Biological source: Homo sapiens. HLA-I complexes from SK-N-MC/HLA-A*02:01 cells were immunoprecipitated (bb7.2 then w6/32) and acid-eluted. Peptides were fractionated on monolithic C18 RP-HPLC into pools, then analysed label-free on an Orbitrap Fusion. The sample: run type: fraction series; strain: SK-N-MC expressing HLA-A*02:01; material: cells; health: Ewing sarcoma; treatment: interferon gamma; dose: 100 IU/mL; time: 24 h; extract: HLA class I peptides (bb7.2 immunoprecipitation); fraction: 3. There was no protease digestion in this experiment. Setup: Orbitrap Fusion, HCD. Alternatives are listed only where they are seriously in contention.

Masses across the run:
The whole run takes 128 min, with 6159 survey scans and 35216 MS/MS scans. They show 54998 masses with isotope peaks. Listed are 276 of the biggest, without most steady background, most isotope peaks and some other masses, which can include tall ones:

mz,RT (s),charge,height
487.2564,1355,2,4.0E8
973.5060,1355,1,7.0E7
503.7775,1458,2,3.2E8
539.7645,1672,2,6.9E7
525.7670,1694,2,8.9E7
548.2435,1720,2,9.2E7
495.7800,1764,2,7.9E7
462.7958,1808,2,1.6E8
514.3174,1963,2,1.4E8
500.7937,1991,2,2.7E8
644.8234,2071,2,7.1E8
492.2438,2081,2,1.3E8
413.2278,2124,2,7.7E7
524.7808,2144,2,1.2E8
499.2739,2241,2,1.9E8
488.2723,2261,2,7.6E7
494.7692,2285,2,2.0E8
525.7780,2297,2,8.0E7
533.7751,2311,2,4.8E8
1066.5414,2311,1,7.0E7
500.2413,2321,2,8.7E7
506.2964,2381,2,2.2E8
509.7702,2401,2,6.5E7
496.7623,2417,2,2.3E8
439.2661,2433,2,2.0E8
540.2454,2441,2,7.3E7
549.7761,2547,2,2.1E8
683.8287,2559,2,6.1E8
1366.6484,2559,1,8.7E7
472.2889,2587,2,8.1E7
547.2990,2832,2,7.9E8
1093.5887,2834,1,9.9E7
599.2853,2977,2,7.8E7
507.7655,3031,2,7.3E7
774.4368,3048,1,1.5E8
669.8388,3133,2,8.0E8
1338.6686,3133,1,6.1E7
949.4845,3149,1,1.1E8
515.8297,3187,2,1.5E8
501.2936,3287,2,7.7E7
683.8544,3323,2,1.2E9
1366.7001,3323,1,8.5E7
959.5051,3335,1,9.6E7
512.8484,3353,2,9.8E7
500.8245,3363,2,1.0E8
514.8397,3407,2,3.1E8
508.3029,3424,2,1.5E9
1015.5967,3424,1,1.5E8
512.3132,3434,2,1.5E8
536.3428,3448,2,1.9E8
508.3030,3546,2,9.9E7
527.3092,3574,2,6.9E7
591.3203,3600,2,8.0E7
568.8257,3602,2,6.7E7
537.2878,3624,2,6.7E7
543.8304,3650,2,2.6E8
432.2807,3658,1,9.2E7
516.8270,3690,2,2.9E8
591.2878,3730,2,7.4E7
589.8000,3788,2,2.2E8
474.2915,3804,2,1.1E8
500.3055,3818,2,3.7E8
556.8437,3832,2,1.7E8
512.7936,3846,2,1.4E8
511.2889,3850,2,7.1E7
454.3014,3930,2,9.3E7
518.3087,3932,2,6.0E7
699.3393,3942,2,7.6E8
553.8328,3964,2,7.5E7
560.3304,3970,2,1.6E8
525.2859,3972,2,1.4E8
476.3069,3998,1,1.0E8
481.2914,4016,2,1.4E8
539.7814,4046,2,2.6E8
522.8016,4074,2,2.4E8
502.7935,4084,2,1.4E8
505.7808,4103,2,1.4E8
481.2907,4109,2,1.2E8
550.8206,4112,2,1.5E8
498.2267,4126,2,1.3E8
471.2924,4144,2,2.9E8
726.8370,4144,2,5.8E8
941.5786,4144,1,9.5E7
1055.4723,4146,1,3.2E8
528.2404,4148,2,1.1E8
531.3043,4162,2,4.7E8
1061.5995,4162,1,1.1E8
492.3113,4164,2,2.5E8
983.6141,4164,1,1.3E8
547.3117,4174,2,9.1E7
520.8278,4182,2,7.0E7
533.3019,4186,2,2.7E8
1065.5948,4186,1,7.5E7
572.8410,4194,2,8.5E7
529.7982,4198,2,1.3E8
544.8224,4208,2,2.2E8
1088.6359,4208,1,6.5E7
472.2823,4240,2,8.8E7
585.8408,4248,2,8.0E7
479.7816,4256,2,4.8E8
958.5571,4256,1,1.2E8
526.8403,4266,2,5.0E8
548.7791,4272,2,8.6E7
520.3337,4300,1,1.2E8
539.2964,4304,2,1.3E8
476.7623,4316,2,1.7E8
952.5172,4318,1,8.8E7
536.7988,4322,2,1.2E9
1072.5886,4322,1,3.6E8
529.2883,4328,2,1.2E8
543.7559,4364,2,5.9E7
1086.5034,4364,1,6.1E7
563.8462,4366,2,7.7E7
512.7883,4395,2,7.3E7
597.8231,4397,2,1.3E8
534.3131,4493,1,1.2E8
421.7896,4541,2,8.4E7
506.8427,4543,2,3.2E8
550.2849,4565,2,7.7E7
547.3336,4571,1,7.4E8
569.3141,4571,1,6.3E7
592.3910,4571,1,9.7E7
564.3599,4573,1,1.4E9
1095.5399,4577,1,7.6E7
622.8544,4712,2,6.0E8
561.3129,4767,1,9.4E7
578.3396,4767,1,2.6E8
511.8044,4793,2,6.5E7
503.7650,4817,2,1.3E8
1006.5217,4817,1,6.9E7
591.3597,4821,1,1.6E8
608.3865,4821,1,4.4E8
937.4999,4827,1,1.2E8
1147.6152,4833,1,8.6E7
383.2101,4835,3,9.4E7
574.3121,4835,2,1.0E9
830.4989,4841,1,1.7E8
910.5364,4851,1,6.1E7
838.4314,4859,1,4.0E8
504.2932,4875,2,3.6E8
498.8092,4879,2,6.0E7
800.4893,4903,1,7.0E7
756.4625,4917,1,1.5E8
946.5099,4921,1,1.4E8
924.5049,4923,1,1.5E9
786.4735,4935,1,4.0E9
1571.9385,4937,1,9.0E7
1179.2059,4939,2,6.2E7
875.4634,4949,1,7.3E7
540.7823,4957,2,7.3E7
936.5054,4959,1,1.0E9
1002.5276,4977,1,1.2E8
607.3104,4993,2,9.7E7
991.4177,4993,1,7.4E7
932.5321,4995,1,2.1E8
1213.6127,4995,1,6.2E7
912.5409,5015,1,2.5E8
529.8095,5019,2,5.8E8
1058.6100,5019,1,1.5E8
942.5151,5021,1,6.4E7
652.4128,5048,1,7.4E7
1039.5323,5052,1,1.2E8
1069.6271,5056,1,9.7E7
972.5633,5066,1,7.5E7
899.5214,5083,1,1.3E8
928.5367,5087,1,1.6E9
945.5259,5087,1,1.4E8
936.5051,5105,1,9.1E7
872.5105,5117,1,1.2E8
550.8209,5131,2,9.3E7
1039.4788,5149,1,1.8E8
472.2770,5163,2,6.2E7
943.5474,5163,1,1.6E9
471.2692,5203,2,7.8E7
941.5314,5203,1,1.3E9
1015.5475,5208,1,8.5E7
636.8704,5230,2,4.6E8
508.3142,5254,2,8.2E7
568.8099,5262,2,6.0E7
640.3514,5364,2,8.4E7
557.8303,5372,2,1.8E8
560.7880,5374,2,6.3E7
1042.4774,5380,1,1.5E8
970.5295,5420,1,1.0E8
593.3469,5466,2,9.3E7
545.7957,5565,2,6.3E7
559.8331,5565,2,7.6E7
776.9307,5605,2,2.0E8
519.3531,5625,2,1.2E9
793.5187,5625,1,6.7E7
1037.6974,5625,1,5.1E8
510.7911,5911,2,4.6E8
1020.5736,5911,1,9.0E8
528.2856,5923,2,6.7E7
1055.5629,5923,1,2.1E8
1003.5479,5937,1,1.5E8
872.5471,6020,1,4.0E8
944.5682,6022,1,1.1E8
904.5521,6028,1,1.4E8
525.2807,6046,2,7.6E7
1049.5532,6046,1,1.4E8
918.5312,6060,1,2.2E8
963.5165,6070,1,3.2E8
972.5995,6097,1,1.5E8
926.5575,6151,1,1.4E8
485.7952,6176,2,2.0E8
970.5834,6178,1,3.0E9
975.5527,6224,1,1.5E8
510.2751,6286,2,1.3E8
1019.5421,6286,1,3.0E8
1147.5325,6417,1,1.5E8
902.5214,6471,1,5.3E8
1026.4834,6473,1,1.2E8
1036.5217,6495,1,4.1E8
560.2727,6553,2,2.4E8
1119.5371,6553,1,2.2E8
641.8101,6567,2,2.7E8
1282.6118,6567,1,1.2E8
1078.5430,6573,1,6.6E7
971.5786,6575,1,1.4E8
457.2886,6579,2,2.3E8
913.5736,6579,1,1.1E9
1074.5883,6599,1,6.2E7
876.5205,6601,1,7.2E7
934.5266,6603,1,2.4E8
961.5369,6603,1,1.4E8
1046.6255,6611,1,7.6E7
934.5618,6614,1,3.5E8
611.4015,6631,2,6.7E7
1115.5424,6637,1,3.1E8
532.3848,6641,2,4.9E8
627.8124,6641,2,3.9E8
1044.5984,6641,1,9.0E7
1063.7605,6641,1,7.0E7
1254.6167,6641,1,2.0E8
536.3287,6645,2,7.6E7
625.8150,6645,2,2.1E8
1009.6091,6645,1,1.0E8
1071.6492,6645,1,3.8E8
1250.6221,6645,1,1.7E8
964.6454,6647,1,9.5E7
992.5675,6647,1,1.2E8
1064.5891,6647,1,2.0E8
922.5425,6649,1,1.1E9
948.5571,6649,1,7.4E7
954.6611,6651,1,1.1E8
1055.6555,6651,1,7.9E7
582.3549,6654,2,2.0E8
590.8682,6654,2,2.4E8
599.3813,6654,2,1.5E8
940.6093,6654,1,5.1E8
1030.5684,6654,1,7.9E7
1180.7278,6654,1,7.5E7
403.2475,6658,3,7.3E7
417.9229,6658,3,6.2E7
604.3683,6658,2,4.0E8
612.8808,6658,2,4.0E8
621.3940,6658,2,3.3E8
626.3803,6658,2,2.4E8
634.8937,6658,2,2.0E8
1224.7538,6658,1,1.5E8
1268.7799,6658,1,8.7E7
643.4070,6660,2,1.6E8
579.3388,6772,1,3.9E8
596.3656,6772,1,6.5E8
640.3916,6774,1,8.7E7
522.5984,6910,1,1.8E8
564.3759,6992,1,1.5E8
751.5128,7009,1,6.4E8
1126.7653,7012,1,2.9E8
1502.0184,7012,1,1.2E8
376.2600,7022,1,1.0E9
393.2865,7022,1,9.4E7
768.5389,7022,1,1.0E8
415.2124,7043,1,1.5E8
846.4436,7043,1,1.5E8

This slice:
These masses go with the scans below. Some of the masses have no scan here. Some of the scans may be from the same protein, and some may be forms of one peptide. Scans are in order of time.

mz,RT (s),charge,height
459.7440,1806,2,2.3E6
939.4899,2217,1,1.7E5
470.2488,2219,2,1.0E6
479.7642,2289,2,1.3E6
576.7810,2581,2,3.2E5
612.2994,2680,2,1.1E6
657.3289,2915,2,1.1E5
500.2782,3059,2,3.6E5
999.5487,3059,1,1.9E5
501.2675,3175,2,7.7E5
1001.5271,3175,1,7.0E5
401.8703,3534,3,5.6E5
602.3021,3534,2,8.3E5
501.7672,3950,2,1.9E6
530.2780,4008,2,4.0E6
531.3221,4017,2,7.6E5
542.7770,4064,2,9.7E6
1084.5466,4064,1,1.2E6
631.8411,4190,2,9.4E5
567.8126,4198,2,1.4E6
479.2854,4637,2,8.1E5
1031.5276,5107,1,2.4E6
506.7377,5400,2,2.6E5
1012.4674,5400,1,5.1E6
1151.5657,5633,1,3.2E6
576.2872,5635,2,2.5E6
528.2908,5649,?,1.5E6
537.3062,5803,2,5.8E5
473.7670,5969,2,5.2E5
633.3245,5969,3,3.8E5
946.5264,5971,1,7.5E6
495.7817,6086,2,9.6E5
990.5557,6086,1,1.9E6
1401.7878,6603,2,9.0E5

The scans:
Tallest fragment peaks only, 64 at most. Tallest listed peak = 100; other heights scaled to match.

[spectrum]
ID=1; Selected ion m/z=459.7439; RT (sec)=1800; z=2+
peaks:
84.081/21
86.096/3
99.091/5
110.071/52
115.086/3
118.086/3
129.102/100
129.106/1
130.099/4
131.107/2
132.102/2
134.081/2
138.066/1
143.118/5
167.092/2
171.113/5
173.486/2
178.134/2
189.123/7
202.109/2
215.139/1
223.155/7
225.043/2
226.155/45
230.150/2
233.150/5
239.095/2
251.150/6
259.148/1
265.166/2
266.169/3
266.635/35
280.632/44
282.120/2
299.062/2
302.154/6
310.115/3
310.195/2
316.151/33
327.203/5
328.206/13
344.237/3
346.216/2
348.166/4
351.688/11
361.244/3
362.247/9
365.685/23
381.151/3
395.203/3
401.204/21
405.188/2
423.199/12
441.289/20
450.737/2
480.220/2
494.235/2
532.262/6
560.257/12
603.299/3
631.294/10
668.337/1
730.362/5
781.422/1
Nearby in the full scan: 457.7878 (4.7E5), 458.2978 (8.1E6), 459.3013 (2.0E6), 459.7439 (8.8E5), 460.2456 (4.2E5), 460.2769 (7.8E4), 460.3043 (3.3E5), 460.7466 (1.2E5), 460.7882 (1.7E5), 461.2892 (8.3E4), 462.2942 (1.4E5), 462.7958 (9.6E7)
ID: HLDGHAVAV
Probability: 99%
Assignments: {"110.071": "Imm-H", "280.632": "b5++", "316.151": "b6++", "365.685": "b7++", "401.204": "b8++", "560.257": "b5+", "423.199": "b4+", "631.294": "b6+", "189.123": "y2+", "223.155": "a2+", "251.150": "b2+", "532.262": "a5+", "171.113": "y2-H2O+", "730.362": "b7+", "348.166": "b3-H2O+", "118.086": "y1+", "603.299": "a6+", "381.151": "int(DGHA)", "395.203": "a4+", "86.096": "Imm-L/I", "310.115": "int(DGH)", "450.737": "precursor-H2O++", "405.188": "b4-H2O+", "781.422": "y8+", "668.337": "y7+"}

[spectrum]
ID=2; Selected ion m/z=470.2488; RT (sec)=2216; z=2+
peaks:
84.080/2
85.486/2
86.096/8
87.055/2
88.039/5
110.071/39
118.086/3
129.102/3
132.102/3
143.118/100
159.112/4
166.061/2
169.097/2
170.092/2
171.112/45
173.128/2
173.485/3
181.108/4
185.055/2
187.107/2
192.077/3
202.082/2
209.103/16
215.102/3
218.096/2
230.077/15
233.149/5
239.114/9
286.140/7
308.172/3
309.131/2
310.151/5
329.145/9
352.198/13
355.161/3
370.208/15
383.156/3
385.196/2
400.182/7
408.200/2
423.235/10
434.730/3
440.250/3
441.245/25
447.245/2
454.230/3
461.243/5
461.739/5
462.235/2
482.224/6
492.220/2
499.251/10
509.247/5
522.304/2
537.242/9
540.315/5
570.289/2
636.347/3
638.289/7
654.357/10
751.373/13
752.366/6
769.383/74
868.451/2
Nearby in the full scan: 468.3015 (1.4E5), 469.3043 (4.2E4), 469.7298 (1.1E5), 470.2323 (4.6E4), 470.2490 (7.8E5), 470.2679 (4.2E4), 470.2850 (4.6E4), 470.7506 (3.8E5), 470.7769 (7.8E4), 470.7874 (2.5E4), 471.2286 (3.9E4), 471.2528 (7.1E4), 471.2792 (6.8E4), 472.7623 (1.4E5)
ID: AVDNVAHTI
Probability: 99%
Assignments: {"143.118": "a2+", "769.383": "y7+", "171.112": "b2+", "110.071": "Imm-H", "441.245": "y4+", "209.103": "int(AH)", "370.208": "y3+", "230.077": "int(DN)", "352.198": "y3-H2O+", "751.373": "y7-H2O+", "423.235": "y4-H2O+", "654.357": "y6+", "499.251": "b5+", "329.145": "int(VDN)", "239.114": "int(HT)", "86.096": "Imm-L/I", "286.140": "b3+", "400.182": "b4+", "482.224": "b5-NH3+", "461.243": "precursor-H2O++", "88.039": "Imm-D", "540.315": "y5+", "461.739": "precursor-NH3++", "310.151": "int(AHT)", "233.149": "y2+", "181.108": "int(AH-CO)", "383.156": "b4-NH3+", "636.347": "y6-H2O+", "308.172": "int(VAH)", "215.102": "int(VD)", "434.730": "y8++", "132.102": "y1+", "87.055": "Imm-N", "187.107": "int(VD-CO)", "385.196": "y7++", "868.451": "y8+", "522.304": "y5-H2O+", "570.289": "b6+", "202.082": "int(DN-CO)"}

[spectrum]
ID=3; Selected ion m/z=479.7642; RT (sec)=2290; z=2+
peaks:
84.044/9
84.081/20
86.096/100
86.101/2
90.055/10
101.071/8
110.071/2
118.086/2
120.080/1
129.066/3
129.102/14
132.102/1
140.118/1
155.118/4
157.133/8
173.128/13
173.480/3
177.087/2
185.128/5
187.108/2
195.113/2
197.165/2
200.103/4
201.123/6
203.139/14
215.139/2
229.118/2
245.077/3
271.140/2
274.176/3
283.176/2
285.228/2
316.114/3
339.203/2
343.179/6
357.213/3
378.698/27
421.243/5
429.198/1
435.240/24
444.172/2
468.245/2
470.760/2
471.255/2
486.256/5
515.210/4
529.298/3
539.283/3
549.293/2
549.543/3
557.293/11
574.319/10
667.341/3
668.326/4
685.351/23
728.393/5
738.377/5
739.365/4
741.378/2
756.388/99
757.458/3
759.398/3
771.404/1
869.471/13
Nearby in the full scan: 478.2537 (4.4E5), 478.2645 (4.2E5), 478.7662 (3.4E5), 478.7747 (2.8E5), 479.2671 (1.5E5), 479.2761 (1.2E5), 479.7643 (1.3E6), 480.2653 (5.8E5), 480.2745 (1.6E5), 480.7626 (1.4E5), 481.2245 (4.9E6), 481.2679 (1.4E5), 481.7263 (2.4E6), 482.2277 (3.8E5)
ID: KLDEAQALA
Probability: 99%
Assignments: {"86.096": "Imm-L/I", "756.388": "b7+", "378.698": "b7++", "435.240": "b8++", "685.351": "b6+", "84.081": "Imm-K-NH3", "203.139": "y2+", "869.471": "b8+", "557.293": "b5+", "90.055": "y1+", "84.044": "Imm-E-H2O", "101.071": "Imm-Q", "343.179": "b6++", "201.123": "int(LD-CO)", "728.393": "a7+", "185.128": "y2-H2O+", "486.256": "b4+", "738.377": "b7-H2O+", "739.365": "b7-NH3+", "668.326": "b6-NH3+", "200.103": "int(AQ)", "245.077": "int(DE)", "539.283": "b5-H2O+", "357.213": "b3+", "316.114": "int(DEA)", "529.298": "a5+", "667.341": "b6-H2O+", "274.176": "y3+", "470.760": "precursor-H2O++", "468.245": "b4-H2O+", "229.118": "int(LD)", "271.140": "int(AQA)", "444.172": "int(DEAQ)", "339.203": "b3-H2O+", "471.255": "precursor-NH3++", "429.198": "int(LDEA)"}

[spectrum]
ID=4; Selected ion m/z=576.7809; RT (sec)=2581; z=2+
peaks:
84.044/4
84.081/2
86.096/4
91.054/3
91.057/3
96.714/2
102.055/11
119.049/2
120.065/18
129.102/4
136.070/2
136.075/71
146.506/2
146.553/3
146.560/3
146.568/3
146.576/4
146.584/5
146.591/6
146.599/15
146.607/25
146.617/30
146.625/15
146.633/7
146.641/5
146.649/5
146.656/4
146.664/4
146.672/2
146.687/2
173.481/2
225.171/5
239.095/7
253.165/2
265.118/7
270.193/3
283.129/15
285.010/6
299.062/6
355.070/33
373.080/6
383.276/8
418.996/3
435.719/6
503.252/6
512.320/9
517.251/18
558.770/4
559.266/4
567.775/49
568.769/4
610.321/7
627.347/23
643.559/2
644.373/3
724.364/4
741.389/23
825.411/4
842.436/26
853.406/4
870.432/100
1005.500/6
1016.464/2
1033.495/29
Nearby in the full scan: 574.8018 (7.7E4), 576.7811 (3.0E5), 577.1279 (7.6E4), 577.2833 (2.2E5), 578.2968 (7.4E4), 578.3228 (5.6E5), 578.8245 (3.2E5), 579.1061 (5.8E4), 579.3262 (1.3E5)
ID: RLIEDNEYT
Probability: 99%
Assignments: {"870.432": "b7+", "136.075": "Imm-Y", "567.775": "precursor-H2O++", "1033.495": "b8+", "842.436": "a7+", "741.389": "b6+", "627.347": "b5+", "120.065": "y1+", "517.251": "b8++", "283.129": "y2+", "102.055": "y1-H2O+", "512.320": "b4+", "383.276": "b3+", "265.118": "y2-H2O+", "610.321": "b5-NH3+", "435.719": "b7++", "1005.500": "a8+", "724.364": "b6-NH3+", "84.044": "Imm-E-H2O", "86.096": "Imm-L/I", "853.406": "b7-NH3+", "270.193": "b2+", "253.165": "b2-NH3+", "1016.464": "b8-NH3+"}

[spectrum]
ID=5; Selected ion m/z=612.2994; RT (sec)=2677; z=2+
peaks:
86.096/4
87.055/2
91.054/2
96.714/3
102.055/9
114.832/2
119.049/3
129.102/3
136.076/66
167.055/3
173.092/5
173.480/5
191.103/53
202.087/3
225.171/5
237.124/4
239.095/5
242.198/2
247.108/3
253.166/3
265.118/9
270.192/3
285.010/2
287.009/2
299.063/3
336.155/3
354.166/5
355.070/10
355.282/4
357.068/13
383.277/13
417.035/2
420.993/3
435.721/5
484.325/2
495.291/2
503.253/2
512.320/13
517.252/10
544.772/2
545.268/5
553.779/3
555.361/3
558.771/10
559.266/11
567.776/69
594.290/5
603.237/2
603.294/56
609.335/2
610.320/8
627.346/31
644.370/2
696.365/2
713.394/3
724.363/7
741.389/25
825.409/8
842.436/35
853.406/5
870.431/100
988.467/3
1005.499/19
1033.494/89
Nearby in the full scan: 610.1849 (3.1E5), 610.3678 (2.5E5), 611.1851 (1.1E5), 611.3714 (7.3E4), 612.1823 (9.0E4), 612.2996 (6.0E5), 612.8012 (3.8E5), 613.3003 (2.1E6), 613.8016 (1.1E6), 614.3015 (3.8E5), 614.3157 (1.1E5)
Compared with scan 4, the neutral mass is about 71.04 Da heavier. Recurring here: that scan's b3+, b4+, b5+, b6+, b7+, b7++, b8+ and b8++. Shifted by that mass: scan 4's y1+ to 191.103 (y2+ here), y2+ to 354.166 (y3+ here).
ID: RLIEDNEYTA
Probability: 99%
Assignments: {"870.431": "b7+", "1033.494": "b8+", "567.776": "b9++", "136.076": "Imm-Y", "603.294": "precursor-H2O++", "191.103": "y2+", "842.436": "a7+", "627.346": "b5+", "741.389": "b6+", "1005.499": "a8+", "512.320": "b4+", "383.277": "b3+", "559.266": "b9-NH3++", "558.771": "b9-H2O++", "517.252": "b8++", "265.118": "int(YT)", "102.055": "Imm-E", "610.320": "b5-NH3+", "724.363": "b6-NH3+", "173.092": "y2-H2O+", "435.721": "b7++", "853.406": "b7-NH3+", "354.166": "y3+", "237.124": "int(YT-CO)", "86.096": "Imm-L/I", "355.282": "a3+", "336.155": "y3-H2O+", "270.192": "b2+", "713.394": "a6+", "247.108": "int(YT-H2O)", "253.166": "b2-NH3+", "484.325": "a4+", "87.055": "Imm-N", "242.198": "a2+", "495.291": "b4-NH3+", "609.335": "b5-H2O+"}

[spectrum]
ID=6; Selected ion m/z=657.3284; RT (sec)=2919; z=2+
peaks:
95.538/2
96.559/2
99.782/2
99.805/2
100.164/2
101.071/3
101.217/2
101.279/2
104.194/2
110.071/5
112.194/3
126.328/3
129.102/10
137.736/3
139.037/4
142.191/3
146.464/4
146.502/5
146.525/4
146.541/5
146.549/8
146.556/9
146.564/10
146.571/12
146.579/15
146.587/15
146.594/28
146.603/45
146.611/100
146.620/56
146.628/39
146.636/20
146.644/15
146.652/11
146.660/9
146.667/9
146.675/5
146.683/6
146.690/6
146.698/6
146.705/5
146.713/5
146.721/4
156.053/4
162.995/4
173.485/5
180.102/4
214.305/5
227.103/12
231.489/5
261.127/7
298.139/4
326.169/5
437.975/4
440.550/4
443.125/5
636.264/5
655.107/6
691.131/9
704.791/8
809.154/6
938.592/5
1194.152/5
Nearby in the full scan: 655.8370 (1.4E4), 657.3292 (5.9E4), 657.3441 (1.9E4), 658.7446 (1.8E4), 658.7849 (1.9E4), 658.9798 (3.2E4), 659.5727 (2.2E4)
ID: no peptide assigned

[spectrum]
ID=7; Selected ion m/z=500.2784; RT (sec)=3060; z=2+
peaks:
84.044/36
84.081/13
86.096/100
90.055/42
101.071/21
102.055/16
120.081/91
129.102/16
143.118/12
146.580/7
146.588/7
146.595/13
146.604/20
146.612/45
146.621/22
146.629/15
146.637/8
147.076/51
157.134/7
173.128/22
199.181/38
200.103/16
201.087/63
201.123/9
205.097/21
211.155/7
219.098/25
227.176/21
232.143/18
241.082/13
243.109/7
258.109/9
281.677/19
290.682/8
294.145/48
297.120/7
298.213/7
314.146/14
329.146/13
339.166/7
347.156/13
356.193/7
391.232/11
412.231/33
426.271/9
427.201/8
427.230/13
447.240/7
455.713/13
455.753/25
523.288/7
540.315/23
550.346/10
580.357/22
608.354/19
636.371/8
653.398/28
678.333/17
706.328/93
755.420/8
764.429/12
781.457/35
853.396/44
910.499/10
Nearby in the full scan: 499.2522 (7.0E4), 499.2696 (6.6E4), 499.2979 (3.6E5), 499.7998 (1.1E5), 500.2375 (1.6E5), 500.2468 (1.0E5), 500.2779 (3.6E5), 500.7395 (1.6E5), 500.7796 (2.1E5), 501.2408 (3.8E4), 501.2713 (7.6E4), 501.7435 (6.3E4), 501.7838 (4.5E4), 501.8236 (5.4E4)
ID: LIAQNIQEA
Probability: 99%
Assignments: {"86.096": "Imm-L/I", "201.087": "y2-H2O+", "90.055": "y1+", "199.181": "a2+", "84.044": "Imm-E-H2O", "781.457": "b7+", "653.398": "b6+", "219.098": "y2+", "540.315": "b5+", "227.176": "b2+", "101.071": "Imm-Q", "102.055": "Imm-E", "314.146": "int(AQN)", "427.230": "int(IAQN)", "329.146": "y3-H2O+", "347.156": "y3+", "764.429": "b7-NH3+", "910.499": "b8+", "426.271": "b4+", "636.371": "b6-NH3+", "298.213": "b3+", "523.288": "b5-NH3+", "356.193": "int(QNI)"}

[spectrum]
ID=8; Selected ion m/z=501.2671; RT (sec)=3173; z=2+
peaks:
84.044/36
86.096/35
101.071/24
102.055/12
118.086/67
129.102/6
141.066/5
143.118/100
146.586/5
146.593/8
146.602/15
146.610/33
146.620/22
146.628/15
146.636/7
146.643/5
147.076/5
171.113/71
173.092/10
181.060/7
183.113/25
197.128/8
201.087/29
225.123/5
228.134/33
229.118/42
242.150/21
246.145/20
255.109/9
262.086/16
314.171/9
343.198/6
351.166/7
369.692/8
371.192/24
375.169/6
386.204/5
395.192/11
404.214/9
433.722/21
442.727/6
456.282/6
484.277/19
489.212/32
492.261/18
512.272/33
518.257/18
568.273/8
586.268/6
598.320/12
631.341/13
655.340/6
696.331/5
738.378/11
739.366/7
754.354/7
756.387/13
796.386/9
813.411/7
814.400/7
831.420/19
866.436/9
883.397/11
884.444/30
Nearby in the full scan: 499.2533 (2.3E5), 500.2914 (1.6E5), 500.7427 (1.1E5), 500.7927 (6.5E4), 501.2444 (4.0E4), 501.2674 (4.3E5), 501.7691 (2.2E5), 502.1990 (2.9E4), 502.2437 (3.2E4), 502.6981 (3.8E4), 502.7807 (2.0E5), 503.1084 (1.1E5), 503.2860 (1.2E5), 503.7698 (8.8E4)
ID: AVAELNGTQV
Probability: 99%
Assignments: {"143.118": "a2+", "171.113": "b2+", "118.086": "y1+", "229.118": "y2-NH3+", "84.044": "Imm-E-H2O", "86.096": "Imm-L/I", "228.134": "y2-H2O+", "884.444": "b9+", "201.087": "int(AE)", "101.071": "Imm-Q", "371.192": "b4+", "242.150": "b3+", "246.145": "y2+", "484.277": "b5+", "831.420": "y8+", "492.261": "precursor-H2O++", "518.257": "y5+", "631.341": "y6+", "756.387": "b8+", "102.055": "Imm-E", "598.320": "b6+", "738.378": "b8-H2O+", "173.092": "int(AE-CO)", "314.171": "int(AEL)", "866.436": "b9-H2O+", "404.214": "y4+", "814.400": "y8-NH3+", "813.411": "y8-H2O+", "739.366": "b8-NH3+", "343.198": "a4+", "655.340": "b7+", "456.282": "a5+", "386.204": "y4-H2O+"}

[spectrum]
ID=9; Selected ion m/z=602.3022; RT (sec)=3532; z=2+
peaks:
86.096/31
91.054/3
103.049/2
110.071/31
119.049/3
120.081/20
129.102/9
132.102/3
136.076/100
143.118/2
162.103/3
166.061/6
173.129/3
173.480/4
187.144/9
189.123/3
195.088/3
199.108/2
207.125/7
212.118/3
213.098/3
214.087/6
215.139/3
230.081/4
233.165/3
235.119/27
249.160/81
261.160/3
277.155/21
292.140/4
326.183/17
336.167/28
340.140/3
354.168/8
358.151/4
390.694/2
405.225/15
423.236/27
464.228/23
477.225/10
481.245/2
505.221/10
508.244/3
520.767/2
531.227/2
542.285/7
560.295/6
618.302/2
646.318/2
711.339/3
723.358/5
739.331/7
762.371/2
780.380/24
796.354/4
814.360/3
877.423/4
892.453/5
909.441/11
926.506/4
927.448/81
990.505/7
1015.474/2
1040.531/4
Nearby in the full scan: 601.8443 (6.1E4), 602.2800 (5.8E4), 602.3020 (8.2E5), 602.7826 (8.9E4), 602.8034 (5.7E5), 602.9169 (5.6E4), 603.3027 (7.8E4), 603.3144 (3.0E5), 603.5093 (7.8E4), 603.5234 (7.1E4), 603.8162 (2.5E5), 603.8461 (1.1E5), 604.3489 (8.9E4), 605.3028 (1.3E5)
ID: YIFGYHPHGI
Probability: 99%
Assignments: {"136.076": "Imm-Y", "249.160": "a2+", "927.448": "y8+", "110.071": "Imm-H", "86.096": "Imm-L/I", "235.119": "int(HP)", "423.236": "y4+", "780.380": "y7+", "464.228": "y8++", "277.155": "b2+", "120.081": "Imm-F", "326.183": "y3+", "405.225": "y4-H2O+", "505.221": "int(FGYH)", "207.125": "int(HP-CO)", "560.295": "y5+", "723.358": "y6+", "358.151": "int(GYH)", "1040.531": "y9+", "292.140": "int(PHG)", "195.088": "int(HG)", "189.123": "y2+", "233.165": "int(IF-CO)", "508.244": "b8++", "132.102": "y1+", "261.160": "int(IF)", "520.767": "y9++", "481.245": "b4+", "1015.474": "b8+", "390.694": "y7++"}

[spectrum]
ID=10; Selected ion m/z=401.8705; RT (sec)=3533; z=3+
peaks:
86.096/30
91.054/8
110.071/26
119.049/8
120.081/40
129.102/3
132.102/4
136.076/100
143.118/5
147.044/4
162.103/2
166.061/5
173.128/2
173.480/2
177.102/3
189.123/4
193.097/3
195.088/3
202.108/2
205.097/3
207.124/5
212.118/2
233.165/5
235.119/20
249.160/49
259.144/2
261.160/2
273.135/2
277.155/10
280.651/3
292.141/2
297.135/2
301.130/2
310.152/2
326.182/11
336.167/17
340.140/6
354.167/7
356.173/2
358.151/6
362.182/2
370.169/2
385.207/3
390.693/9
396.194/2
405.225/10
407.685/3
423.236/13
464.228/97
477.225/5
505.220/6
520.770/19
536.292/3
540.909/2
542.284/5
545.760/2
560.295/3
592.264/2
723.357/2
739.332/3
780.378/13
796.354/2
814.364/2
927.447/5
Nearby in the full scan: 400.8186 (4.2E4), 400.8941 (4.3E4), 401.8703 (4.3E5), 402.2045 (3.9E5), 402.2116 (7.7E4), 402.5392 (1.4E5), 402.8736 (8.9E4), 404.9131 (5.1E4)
The same neutral mass as scan 9, in a different charge state and at about the same time. The peaks in common include scan 9's y4+, y5+, y6+, y7+, y7++, y8+, y8++ and y9++.
ID: YIFGYHPHGI
Probability: 99%
Assignments: {"136.076": "Imm-Y", "464.228": "y8++", "249.160": "a2+", "120.081": "Imm-F", "86.096": "Imm-L/I", "110.071": "Imm-H", "235.119": "int(HP)", "520.770": "y9++", "423.236": "y4+", "780.378": "y7+", "326.182": "y3+", "277.155": "b2+", "405.225": "y4-H2O+", "390.693": "y7++", "505.220": "int(FGYH)", "358.151": "int(GYH)", "207.124": "int(HP-CO)", "233.165": "int(IF-CO)", "927.447": "y8+", "189.123": "y2+", "132.102": "y1+", "205.097": "int(FG)", "195.088": "int(HG)", "560.295": "y5+", "280.651": "y5++", "177.102": "int(FG-CO)", "723.357": "y6+", "362.182": "y6++", "396.194": "precursor-NH3+++", "261.160": "int(IF)", "292.141": "int(PHG)", "301.130": "int(YH)", "212.118": "y4++", "273.135": "int(YH-CO)", "259.144": "b2-H2O+"}

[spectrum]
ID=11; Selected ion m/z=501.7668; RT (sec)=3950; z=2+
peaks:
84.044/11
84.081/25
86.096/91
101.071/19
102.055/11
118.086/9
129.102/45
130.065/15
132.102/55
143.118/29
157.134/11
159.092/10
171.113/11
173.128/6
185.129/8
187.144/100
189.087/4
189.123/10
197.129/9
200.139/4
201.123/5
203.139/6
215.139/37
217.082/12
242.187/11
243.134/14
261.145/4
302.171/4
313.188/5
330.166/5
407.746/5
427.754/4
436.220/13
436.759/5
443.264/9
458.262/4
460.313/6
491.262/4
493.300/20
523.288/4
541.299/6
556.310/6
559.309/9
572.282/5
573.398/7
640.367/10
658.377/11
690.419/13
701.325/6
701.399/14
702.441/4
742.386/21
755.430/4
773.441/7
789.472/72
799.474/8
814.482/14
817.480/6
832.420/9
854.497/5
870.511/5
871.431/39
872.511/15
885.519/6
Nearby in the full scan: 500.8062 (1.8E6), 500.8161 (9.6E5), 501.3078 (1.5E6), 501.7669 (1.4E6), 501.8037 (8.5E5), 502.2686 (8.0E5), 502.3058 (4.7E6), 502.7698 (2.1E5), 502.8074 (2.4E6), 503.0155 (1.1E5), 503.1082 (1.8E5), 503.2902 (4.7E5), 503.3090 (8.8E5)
ID: GLAKDAWEI
Probability: 70%
Not ruled out: VASWLNAEL (confidence 5%)
Another sequence also explains some of the peaks.
Assignments for the leading candidate: {"86.096": "Imm-L/I", "132.102": "y1+", "871.431": "b8+", "143.118": "a2+", "84.081": "Imm-K-NH3", "742.386": "b7+", "243.134": "y2-H2O+", "436.220": "b8++", "102.055": "Imm-E", "84.044": "Imm-E-H2O", "171.113": "b2+", "159.092": "Imm-W", "832.420": "y7+", "556.310": "b6+", "261.145": "y2+"}
Probable second peptide in the scan: TLSELKTVL/2 at m/z 502.31, with b2+ 215.139, b3+ 302.171, y4+ 460.313, y5+ 573.398, y6+ 702.441, b7+ 773.441, y7+ 789.472, b8+ 872.511

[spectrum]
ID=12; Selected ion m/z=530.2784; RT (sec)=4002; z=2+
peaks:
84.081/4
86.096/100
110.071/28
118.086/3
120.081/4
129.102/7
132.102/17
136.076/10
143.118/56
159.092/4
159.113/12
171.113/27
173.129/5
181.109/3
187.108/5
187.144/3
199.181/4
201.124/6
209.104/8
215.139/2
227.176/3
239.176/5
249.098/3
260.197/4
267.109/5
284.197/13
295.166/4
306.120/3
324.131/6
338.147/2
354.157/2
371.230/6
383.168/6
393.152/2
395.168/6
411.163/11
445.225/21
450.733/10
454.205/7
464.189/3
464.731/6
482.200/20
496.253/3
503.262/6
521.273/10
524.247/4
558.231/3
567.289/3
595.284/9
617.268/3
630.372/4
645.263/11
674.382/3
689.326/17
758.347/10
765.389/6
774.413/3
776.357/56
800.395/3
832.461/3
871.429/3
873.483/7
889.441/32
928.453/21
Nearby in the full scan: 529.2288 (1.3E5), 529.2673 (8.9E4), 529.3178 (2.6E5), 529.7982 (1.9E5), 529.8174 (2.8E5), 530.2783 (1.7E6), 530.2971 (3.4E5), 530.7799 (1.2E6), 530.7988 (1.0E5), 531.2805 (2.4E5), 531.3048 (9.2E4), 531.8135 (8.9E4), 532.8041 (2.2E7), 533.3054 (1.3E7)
ID: GLLSGEHAYL
Probability: 99%
Assignments: {"86.096": "Imm-L/I", "776.357": "y7+", "143.118": "a2+", "889.441": "y8+", "110.071": "Imm-H", "171.113": "b2+", "445.225": "y8++", "928.453": "b9+", "132.102": "y1+", "689.326": "y6+", "284.197": "b3+", "411.163": "int(SGEH)", "521.273": "precursor-H2O++", "136.076": "Imm-Y", "758.347": "y7-H2O+", "209.104": "int(HA)", "464.731": "b9++", "395.168": "int(GEHA)", "324.131": "int(GEH)", "201.124": "int(LS)", "765.389": "b8+", "503.262": "y4+", "371.230": "b4+", "173.129": "int(LS-CO)", "267.109": "int(EH)", "199.181": "int(LL-CO)", "295.166": "y2+", "249.098": "int(EH-H2O)", "306.120": "int(GEH-H2O)", "871.429": "y8-H2O+", "181.109": "int(HA-CO)", "227.176": "int(LL)", "338.147": "int(EHA)"}

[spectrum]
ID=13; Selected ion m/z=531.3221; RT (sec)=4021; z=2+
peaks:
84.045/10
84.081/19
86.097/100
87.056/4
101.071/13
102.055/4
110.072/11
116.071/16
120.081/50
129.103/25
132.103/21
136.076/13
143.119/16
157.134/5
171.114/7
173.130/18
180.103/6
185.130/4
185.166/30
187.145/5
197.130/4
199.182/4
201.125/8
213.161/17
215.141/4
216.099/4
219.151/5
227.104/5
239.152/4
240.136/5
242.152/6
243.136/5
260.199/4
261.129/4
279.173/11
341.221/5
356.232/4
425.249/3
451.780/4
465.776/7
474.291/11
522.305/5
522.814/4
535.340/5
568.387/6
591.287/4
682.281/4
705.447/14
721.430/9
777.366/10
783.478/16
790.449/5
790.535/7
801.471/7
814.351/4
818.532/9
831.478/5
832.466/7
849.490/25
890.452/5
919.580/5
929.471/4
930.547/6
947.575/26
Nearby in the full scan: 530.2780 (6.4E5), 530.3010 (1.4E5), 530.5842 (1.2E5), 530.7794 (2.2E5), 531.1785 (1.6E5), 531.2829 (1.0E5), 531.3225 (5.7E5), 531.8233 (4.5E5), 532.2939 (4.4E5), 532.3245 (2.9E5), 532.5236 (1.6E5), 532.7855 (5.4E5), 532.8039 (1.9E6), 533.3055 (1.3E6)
ID: VLQKVSQFL
Probability: 99%
Assignments: {"86.097": "Imm-L/I", "120.081": "Imm-F", "185.166": "a2+", "849.490": "y7+", "132.103": "y1+", "84.081": "Imm-K-NH3", "213.161": "b2+", "783.478": "b7+", "101.071": "Imm-Q", "279.173": "y2+", "84.045": "Imm-Q-NH3", "721.430": "y6+", "832.466": "y7-NH3+", "465.776": "b8++", "930.547": "b8+", "568.387": "b5+", "242.152": "int(LQ)", "341.221": "b3+", "831.478": "y7-H2O+", "216.099": "int(SQ)", "522.814": "precursor-NH3++", "356.232": "int(QKV)", "425.249": "y7++"}

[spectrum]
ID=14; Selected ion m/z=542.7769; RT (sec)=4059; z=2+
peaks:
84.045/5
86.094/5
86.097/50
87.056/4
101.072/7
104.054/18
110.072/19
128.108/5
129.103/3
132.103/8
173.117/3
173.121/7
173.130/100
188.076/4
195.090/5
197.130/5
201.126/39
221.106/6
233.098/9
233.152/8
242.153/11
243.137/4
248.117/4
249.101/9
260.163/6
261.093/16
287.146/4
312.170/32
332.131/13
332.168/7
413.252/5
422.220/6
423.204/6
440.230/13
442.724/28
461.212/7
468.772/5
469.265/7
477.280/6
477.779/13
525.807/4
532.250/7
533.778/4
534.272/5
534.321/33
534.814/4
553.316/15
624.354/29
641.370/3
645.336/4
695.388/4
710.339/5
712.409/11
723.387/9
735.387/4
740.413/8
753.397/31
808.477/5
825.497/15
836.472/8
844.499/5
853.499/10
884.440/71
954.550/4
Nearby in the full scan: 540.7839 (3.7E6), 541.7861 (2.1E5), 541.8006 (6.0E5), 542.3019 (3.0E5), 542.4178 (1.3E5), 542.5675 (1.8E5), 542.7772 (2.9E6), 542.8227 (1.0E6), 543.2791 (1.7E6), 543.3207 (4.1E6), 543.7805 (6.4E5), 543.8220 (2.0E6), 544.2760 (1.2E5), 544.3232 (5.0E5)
ID: SIMEAIQHGV
Probability: 99%
Assignments: {"173.130": "a2+", "884.440": "y8+", "86.097": "Imm-L/I", "201.126": "b2+", "312.170": "y3+", "753.397": "y7+", "624.354": "y6+", "442.724": "y8++", "110.072": "Imm-H", "104.054": "Imm-M", "261.093": "int(ME)", "553.316": "y5+", "440.230": "y4+", "332.131": "int(MEA)", "233.098": "int(ME-CO)", "461.212": "b4+", "101.072": "Imm-Q", "332.168": "b3+", "532.250": "b5+", "423.204": "y4-NH3+", "422.220": "y4-H2O+", "84.045": "Imm-E-H2O", "534.272": "precursor-NH3++", "195.090": "int(HG)", "735.387": "y7-H2O+", "645.336": "b6+", "533.778": "precursor-H2O++"}
Probable second peptide in the scan: QLLRDNLTL/2 at m/z 543.32, with y1+ 132.103, y2+ 233.152, b2+ 242.153, b6+ 740.413, y7+ 844.499, b7+ 853.499, b8+ 954.550

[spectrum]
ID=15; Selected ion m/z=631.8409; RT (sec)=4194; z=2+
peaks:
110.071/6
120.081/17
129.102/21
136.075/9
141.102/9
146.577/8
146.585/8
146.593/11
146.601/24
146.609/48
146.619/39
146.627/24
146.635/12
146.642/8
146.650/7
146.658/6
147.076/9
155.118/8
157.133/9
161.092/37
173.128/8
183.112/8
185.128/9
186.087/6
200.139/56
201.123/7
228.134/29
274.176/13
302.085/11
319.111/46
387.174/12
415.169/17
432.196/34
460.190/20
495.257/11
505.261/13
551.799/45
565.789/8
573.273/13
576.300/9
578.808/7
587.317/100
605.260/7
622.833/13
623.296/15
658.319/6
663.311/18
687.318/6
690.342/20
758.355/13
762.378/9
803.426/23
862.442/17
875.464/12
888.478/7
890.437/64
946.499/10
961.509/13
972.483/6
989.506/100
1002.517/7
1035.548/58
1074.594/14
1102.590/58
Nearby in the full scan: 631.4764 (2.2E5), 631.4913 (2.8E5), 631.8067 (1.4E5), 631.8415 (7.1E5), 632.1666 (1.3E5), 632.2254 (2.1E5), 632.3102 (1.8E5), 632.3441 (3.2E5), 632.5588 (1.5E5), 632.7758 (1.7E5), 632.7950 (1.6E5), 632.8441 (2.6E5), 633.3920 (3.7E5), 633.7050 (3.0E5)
ID: NIFERTEVLAA
Probability: 99%
Assignments: {"989.506": "b8+", "587.317": "b10++", "890.437": "b7+", "1102.590": "b9+", "1035.548": "y9+", "200.139": "a2+", "551.799": "b9++", "161.092": "y2+", "228.134": "b2+", "862.442": "a7+", "120.081": "Imm-F", "1074.594": "a9+", "274.176": "y3+", "961.509": "a8+", "622.833": "precursor-H2O++", "495.257": "b8++", "185.128": "int(LA)", "157.133": "int(LA-CO)", "578.808": "b10-NH3++", "888.478": "y8+", "972.483": "b8-NH3+"}

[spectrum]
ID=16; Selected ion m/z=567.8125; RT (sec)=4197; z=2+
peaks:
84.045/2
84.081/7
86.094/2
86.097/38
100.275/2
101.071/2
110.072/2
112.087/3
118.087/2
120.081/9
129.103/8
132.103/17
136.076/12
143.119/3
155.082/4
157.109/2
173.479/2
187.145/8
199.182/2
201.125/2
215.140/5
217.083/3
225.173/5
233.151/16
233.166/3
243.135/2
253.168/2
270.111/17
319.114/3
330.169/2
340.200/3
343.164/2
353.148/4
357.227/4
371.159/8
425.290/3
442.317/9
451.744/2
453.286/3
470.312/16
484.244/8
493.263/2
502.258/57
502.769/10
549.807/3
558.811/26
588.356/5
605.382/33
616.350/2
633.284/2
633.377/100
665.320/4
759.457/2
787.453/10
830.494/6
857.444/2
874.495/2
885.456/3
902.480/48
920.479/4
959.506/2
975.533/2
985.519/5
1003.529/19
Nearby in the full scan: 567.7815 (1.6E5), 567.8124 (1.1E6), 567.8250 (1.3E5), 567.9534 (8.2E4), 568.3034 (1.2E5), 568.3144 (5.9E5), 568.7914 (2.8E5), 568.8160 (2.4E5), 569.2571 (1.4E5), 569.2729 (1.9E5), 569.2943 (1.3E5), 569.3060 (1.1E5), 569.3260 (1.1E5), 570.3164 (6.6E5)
ID: RLSLYPGDTI
Probability: 99%
Assignments: {"633.377": "b5+", "502.258": "y5+", "902.480": "b8+", "86.097": "Imm-L/I", "605.382": "a5+", "558.811": "precursor-H2O++", "1003.529": "b9+", "132.103": "y1+", "270.111": "int(PGD)", "233.151": "y2+", "470.312": "b4+", "136.076": "Imm-Y", "787.453": "b7+", "442.317": "a4+", "484.244": "y5-H2O+", "371.159": "int(PGDT)", "215.140": "y2-H2O+", "985.519": "b9-H2O+", "155.082": "int(PG)", "665.320": "y6+", "357.227": "b3+", "340.200": "b3-NH3+", "217.083": "int(DT)", "453.286": "b4-NH3+", "112.087": "Imm-R-NH3", "885.456": "b8-NH3+", "253.168": "b2-NH3+", "759.457": "a7+", "493.263": "b9-H2O++", "330.169": "y3-H2O+", "451.744": "b8++", "201.125": "int(LS)", "975.533": "a9+", "616.350": "b5-NH3+"}

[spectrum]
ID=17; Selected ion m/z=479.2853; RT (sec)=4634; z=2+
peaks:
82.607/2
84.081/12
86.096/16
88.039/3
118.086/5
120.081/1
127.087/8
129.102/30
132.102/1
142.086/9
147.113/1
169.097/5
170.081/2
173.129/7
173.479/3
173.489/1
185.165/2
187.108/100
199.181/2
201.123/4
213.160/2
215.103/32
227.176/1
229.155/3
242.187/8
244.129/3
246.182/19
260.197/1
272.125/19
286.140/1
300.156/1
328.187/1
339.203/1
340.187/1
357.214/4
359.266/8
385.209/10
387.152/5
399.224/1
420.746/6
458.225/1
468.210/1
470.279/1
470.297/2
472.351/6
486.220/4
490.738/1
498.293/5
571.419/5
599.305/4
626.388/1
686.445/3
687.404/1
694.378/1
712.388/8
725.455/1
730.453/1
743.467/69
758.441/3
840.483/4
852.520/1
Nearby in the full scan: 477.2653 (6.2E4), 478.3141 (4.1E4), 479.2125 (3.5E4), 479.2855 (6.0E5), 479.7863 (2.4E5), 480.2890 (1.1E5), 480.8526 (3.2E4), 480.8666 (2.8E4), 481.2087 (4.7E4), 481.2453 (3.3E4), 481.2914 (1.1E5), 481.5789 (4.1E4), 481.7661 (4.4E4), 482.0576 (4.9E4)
ID: DVGDVILKV
Probability: 99%
Assignments: {"187.108": "a2+", "743.467": "y7+", "215.103": "b2+", "272.125": "b3+", "246.182": "y2+", "86.096": "Imm-L/I", "84.081": "Imm-K-NH3", "385.209": "int(GDVI)", "242.187": "int(LK)", "712.388": "b7+", "359.266": "y3+", "420.746": "b8++", "472.351": "y4+", "118.086": "y1+", "571.419": "y5+", "387.152": "b4+", "840.483": "b8+", "486.220": "b5+", "599.305": "b6+", "88.039": "a1+", "686.445": "y6+", "229.155": "y2-NH3+", "244.129": "a3+", "213.160": "int(VI)", "199.181": "int(IL-CO)", "185.165": "int(VI-CO)", "470.279": "precursor-H2O++", "725.455": "y7-H2O+", "328.187": "int(DVI)", "468.210": "b5-H2O+", "694.378": "b7-H2O+", "458.225": "a5+", "227.176": "int(IL)"}

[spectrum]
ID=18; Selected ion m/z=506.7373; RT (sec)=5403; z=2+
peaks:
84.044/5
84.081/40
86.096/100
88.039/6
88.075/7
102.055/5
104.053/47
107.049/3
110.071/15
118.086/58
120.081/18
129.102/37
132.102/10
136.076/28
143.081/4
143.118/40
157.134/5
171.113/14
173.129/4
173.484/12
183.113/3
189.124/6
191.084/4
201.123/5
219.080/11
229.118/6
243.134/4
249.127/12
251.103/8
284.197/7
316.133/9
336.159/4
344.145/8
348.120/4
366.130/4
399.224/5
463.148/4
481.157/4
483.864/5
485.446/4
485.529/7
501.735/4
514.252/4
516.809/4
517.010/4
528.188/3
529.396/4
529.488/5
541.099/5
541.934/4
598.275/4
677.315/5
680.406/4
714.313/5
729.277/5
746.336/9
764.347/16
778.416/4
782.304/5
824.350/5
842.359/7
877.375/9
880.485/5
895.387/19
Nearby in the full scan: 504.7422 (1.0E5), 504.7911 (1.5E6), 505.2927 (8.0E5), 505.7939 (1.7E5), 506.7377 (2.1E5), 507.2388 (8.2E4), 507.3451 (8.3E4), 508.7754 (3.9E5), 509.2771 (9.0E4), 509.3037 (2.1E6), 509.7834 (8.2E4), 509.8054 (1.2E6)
ID: GLIDDYSMV
Probability: 99%
Assignments: {"86.096": "Imm-L/I", "118.086": "y1+", "104.053": "Imm-M", "143.118": "a2+", "136.076": "Imm-Y", "895.387": "b8+", "764.347": "b7+", "171.113": "b2+", "249.127": "y2+", "219.080": "int(SM)", "746.336": "b7-H2O+", "877.375": "b8-H2O+", "251.103": "int(YS)", "344.145": "int(IDD)", "842.359": "y7+", "284.197": "b3+", "88.039": "Imm-D", "229.118": "int(ID)", "677.315": "b6+", "201.123": "int(ID-CO)", "824.350": "y7-H2O+", "399.224": "b4+", "729.277": "y6+", "336.159": "y3+", "191.084": "int(SM-CO)", "481.157": "int(DDYS)", "366.130": "int(DYS)", "514.252": "b5+", "348.120": "int(DYS-H2O)"}

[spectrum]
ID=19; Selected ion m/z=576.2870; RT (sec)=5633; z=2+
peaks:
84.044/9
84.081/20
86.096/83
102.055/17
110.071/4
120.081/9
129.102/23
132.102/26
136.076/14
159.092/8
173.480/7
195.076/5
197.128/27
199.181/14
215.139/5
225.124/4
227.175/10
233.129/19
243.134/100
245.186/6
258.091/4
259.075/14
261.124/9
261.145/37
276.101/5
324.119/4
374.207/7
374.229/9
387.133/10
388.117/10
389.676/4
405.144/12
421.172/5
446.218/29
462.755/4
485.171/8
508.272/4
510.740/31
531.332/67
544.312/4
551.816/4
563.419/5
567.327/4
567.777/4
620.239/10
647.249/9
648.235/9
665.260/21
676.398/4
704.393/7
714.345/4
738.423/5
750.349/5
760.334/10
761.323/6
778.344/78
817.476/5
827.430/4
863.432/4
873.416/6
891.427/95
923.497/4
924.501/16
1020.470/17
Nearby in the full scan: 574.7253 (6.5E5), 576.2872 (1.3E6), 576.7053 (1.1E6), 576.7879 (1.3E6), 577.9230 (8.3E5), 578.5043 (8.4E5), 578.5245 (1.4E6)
ID: QM(+15.99)EPYLIEL
Probability: 99%
Assignments: {"243.134": "y2-H2O+", "891.427": "b7+", "86.096": "Imm-L/I", "778.344": "b6+", "261.145": "y2+", "132.102": "y1+", "665.260": "b5+", "233.129": "int(PY-CO)", "1020.470": "b8+", "102.055": "Imm-E", "136.076": "Imm-Y", "259.075": "b2-NH3+", "199.181": "int(LI-CO)", "405.144": "b3+", "760.334": "b6-H2O+", "387.133": "b3-H2O+", "227.175": "int(LI)", "388.117": "b3-NH3+", "648.235": "b5-NH3+", "84.044": "Imm-E-H2O", "261.124": "int(PY)", "647.249": "b5-H2O+", "374.229": "y3+", "485.171": "b4-NH3+", "374.207": "int(PYL)", "761.323": "b6-NH3+", "873.416": "b7-H2O+", "750.349": "a6+", "276.101": "b2+", "863.432": "a7+", "258.091": "b2-H2O+", "827.430": "b7-CH4SO+", "714.345": "b6-CH4SO+", "567.777": "precursor-NH3++"}

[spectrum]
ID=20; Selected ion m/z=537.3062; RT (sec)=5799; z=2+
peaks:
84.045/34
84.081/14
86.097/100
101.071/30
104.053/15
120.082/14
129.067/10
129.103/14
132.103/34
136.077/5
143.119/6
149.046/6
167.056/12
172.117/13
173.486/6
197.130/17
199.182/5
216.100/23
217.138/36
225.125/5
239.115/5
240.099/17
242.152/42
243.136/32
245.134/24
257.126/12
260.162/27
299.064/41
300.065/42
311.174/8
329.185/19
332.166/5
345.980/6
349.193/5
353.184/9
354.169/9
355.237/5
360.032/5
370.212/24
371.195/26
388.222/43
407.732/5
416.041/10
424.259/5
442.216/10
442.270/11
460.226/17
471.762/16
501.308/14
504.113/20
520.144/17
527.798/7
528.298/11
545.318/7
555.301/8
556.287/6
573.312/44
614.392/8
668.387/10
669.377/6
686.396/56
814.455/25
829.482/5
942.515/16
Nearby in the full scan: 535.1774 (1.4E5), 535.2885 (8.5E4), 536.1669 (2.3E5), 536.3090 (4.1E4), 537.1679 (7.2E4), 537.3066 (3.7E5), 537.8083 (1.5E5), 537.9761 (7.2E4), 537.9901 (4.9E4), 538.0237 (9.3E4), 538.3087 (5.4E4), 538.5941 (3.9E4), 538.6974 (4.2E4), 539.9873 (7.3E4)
ID: MLSQLIQQL
Probability: 99%
Assignments: {"86.097": "Imm-L/I", "686.396": "b6+", "573.312": "b5+", "388.222": "y3+", "242.152": "y2-H2O+", "217.138": "a2+", "132.103": "y1+", "84.045": "Imm-Q-NH3", "243.136": "y2-NH3+", "101.071": "Imm-Q", "260.162": "y2+", "371.195": "y3-NH3+", "814.455": "b7+", "245.134": "b2+", "370.212": "y3-H2O+", "216.100": "int(SQ)", "329.185": "int(LSQ)", "460.226": "b4+", "942.515": "b8+", "104.053": "Imm-M", "501.308": "y4+", "257.126": "int(QQ)", "442.270": "int(LSQL)", "442.216": "b4-H2O+", "668.387": "b6-H2O+", "555.301": "b5-H2O+", "311.174": "int(LSQ-H2O)", "614.392": "y5+", "545.318": "a5+", "556.287": "b5-NH3+", "355.237": "int(QLI)", "332.166": "b3+", "829.482": "y7+"}

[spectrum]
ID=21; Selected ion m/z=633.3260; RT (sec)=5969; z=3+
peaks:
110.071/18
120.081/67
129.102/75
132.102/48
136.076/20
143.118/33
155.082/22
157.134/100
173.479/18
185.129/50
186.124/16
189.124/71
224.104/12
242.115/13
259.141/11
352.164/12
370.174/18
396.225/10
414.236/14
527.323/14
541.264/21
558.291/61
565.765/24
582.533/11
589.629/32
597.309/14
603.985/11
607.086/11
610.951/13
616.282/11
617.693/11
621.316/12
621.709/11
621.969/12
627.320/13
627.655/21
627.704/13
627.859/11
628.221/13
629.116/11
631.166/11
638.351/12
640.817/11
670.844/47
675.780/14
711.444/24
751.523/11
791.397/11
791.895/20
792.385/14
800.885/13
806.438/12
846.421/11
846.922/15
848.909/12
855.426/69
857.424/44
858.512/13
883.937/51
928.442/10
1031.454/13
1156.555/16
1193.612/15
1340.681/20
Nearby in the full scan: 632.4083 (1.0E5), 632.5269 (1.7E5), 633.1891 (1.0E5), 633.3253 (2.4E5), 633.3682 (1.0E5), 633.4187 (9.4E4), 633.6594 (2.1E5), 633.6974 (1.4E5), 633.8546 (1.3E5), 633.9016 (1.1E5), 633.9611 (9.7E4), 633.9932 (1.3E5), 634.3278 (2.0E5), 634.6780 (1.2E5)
ID: unassigned

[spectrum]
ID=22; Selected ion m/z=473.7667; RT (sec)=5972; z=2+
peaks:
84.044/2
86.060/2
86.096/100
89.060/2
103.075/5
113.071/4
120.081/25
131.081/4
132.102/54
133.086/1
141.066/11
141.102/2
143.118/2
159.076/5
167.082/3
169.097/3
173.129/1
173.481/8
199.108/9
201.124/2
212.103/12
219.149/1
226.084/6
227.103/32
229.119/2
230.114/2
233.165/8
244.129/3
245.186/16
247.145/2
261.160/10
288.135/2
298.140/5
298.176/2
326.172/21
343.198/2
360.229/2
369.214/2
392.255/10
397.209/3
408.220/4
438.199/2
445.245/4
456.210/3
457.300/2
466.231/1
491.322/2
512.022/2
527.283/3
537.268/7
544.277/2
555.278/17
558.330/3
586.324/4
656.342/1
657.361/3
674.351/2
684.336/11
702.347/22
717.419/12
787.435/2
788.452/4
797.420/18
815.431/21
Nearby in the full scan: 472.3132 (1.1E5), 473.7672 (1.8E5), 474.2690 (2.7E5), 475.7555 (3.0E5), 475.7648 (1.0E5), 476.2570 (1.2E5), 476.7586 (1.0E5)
ID: GTAPEVFLL
Probability: 99%
Assignments: {"86.096": "Imm-L/I", "132.102": "y1+", "227.103": "int(PE)", "120.081": "Imm-F", "702.347": "b7+", "326.172": "int(PEV)", "815.431": "b8+", "797.420": "b8-H2O+", "555.278": "b6+", "245.186": "y2+", "212.103": "b3-H2O+", "717.419": "y6+", "684.336": "b7-H2O+", "141.066": "b2-H2O+", "261.160": "int(FL)", "392.255": "y3+", "199.108": "int(PE-CO)", "233.165": "int(FL-CO)", "537.268": "b6-H2O+", "298.140": "int(APE)", "159.076": "b2+", "131.081": "a2+", "586.324": "int(PEVFL)", "788.452": "y7+", "456.210": "b5+", "397.209": "int(APEV)", "169.097": "int(AP)", "527.283": "a6+", "247.145": "int(VF)", "674.351": "a7+", "438.199": "b5-H2O+", "491.322": "y4+", "787.435": "a8+", "201.124": "int(EV-CO)", "229.119": "int(EV)", "360.229": "int(VFL)", "141.102": "int(AP-CO)", "230.114": "b3+", "84.044": "Imm-E-H2O", "219.149": "int(VF-CO)"}

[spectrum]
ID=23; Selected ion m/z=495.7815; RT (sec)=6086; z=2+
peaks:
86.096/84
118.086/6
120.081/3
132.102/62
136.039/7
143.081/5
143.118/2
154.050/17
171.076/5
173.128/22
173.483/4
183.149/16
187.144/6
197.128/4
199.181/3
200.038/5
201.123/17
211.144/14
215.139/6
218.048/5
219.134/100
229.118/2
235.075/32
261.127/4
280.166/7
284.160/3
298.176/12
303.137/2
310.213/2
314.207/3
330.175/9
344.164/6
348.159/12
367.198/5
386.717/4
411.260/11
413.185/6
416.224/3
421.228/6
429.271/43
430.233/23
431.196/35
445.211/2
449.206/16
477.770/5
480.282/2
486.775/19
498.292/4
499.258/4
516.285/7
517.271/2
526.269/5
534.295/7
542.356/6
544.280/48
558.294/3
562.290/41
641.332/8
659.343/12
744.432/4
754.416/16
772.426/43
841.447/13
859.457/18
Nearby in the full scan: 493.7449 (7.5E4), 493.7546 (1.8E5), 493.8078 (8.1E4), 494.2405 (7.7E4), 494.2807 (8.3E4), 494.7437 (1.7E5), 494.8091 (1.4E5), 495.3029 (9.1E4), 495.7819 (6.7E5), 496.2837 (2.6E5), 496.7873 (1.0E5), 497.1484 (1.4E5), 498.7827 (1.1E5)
ID: SM(+15.99)LTLPLSL
Probability: 99%
Assignments: {"219.134": "y2+", "86.096": "Imm-L/I", "132.102": "y1+", "544.280": "b5-H2O+", "429.271": "y4+", "772.426": "b7+", "562.290": "b5+", "431.196": "b4-H2O+", "235.075": "b2+", "486.775": "precursor-H2O++", "859.457": "b8+", "201.123": "y2-H2O+", "449.206": "b4+", "183.149": "int(LP-CO)", "754.416": "b7-H2O+", "211.144": "int(LP)", "841.447": "b8-H2O+", "348.159": "b3+", "659.343": "b6+", "298.176": "int(PLS)", "411.260": "y4-H2O+", "641.332": "b6-H2O+", "534.295": "a5+", "280.166": "int(PLS-H2O)", "542.356": "y5+", "215.139": "int(LT)", "187.144": "int(LT-CO)", "171.076": "b2-CH4SO+", "261.127": "int(M(+15.99)L)", "744.432": "a7+", "197.128": "int(LT-H2O)", "498.292": "b5-CH4SO+", "284.160": "b3-CH4SO+", "314.207": "y3-H2O+"}

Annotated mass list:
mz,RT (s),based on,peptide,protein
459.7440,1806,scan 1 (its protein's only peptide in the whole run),HLDGHAVAV,KLHL11 (rests on one peptide)
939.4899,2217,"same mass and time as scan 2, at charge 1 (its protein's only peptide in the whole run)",AVDNVAHTI,MR1 (rests on one peptide)
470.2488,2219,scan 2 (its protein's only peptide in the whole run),AVDNVAHTI,MR1 (rests on one peptide)
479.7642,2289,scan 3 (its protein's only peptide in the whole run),KLDEAQALA,C3orf70 (rests on one peptide)
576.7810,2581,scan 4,RLIEDNEYT,YES1 (or a close relative)
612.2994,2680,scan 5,RLIEDNEYTA,YES1 (or a close relative)
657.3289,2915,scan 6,not assigned,-
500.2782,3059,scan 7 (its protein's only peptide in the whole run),LIAQNIQEA,RGS2 (rests on one peptide)
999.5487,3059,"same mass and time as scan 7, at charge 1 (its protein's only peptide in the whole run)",LIAQNIQEA,RGS2 (rests on one peptide)
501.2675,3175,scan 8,AVAELNGTQV,NELFE
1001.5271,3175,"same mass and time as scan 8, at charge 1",AVAELNGTQV,NELFE
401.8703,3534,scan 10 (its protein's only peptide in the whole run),YIFGYHPHGI,DGAT2 (rests on one peptide)
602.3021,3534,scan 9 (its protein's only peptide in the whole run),YIFGYHPHGI,DGAT2 (rests on one peptide)
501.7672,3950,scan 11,GLAKDAWEI (uncertain),"YES1 (or a close relative), if the peptide is right"
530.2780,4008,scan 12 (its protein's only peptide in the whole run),GLLSGEHAYL,CACNA1H (rests on one peptide)
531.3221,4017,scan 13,VLQKVSQFL,COG8
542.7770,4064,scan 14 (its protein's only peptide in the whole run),SIMEAIQHGV,UGT3A2 (rests on one peptide)
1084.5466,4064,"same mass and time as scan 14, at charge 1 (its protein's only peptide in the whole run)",SIMEAIQHGV,UGT3A2 (rests on one peptide)
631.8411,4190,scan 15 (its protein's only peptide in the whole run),NIFERTEVLAA,SDC4 (rests on one peptide)
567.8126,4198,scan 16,RLSLYPGDTI,PTPN13
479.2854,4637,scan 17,DVGDVILKV,PTPN13
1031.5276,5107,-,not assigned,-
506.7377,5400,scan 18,GLIDDYSMV,GPN3
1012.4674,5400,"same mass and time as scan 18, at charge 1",GLIDDYSMV,GPN3
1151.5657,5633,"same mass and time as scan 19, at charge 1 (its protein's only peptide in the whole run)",QM(+15.99)EPYLIEL,DPH6 (rests on one peptide)
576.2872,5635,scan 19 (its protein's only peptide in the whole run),QM(+15.99)EPYLIEL,DPH6 (rests on one peptide)
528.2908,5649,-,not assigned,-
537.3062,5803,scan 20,MLSQLIQQL,COG8
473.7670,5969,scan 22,GTAPEVFLL,PTPN13
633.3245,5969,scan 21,not assigned,-
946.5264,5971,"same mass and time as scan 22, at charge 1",GTAPEVFLL,PTPN13
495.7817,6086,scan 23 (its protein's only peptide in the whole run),SM(+15.99)LTLPLSL,USP18 (rests on one peptide)
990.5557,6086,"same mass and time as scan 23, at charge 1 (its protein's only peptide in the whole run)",SM(+15.99)LTLPLSL,USP18 (rests on one peptide)
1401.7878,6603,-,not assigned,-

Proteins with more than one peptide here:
- Scans 4 and 5: 2 peptides of Tyrosine-protein kinase Yes (YES1, P07947). These scans cover residues 419-428 of its 543 residues. Each could also come from a close relative. Scan 11 may belong here too.
- Scans 13 and 20: 2 peptides of Conserved oligomeric Golgi complex subunit 8 (COG8, Q96MW5). These scans cover residues 208-216 and 319-327 of its 612 residues.
- Scans 16, 17 and 22: 3 peptides of Tyrosine-protein phosphatase non-receptor type 13 (PTPN13, Q12923). These scans cover residues 500-509, 1549-1557 and 1576-1584 of its 2485 residues.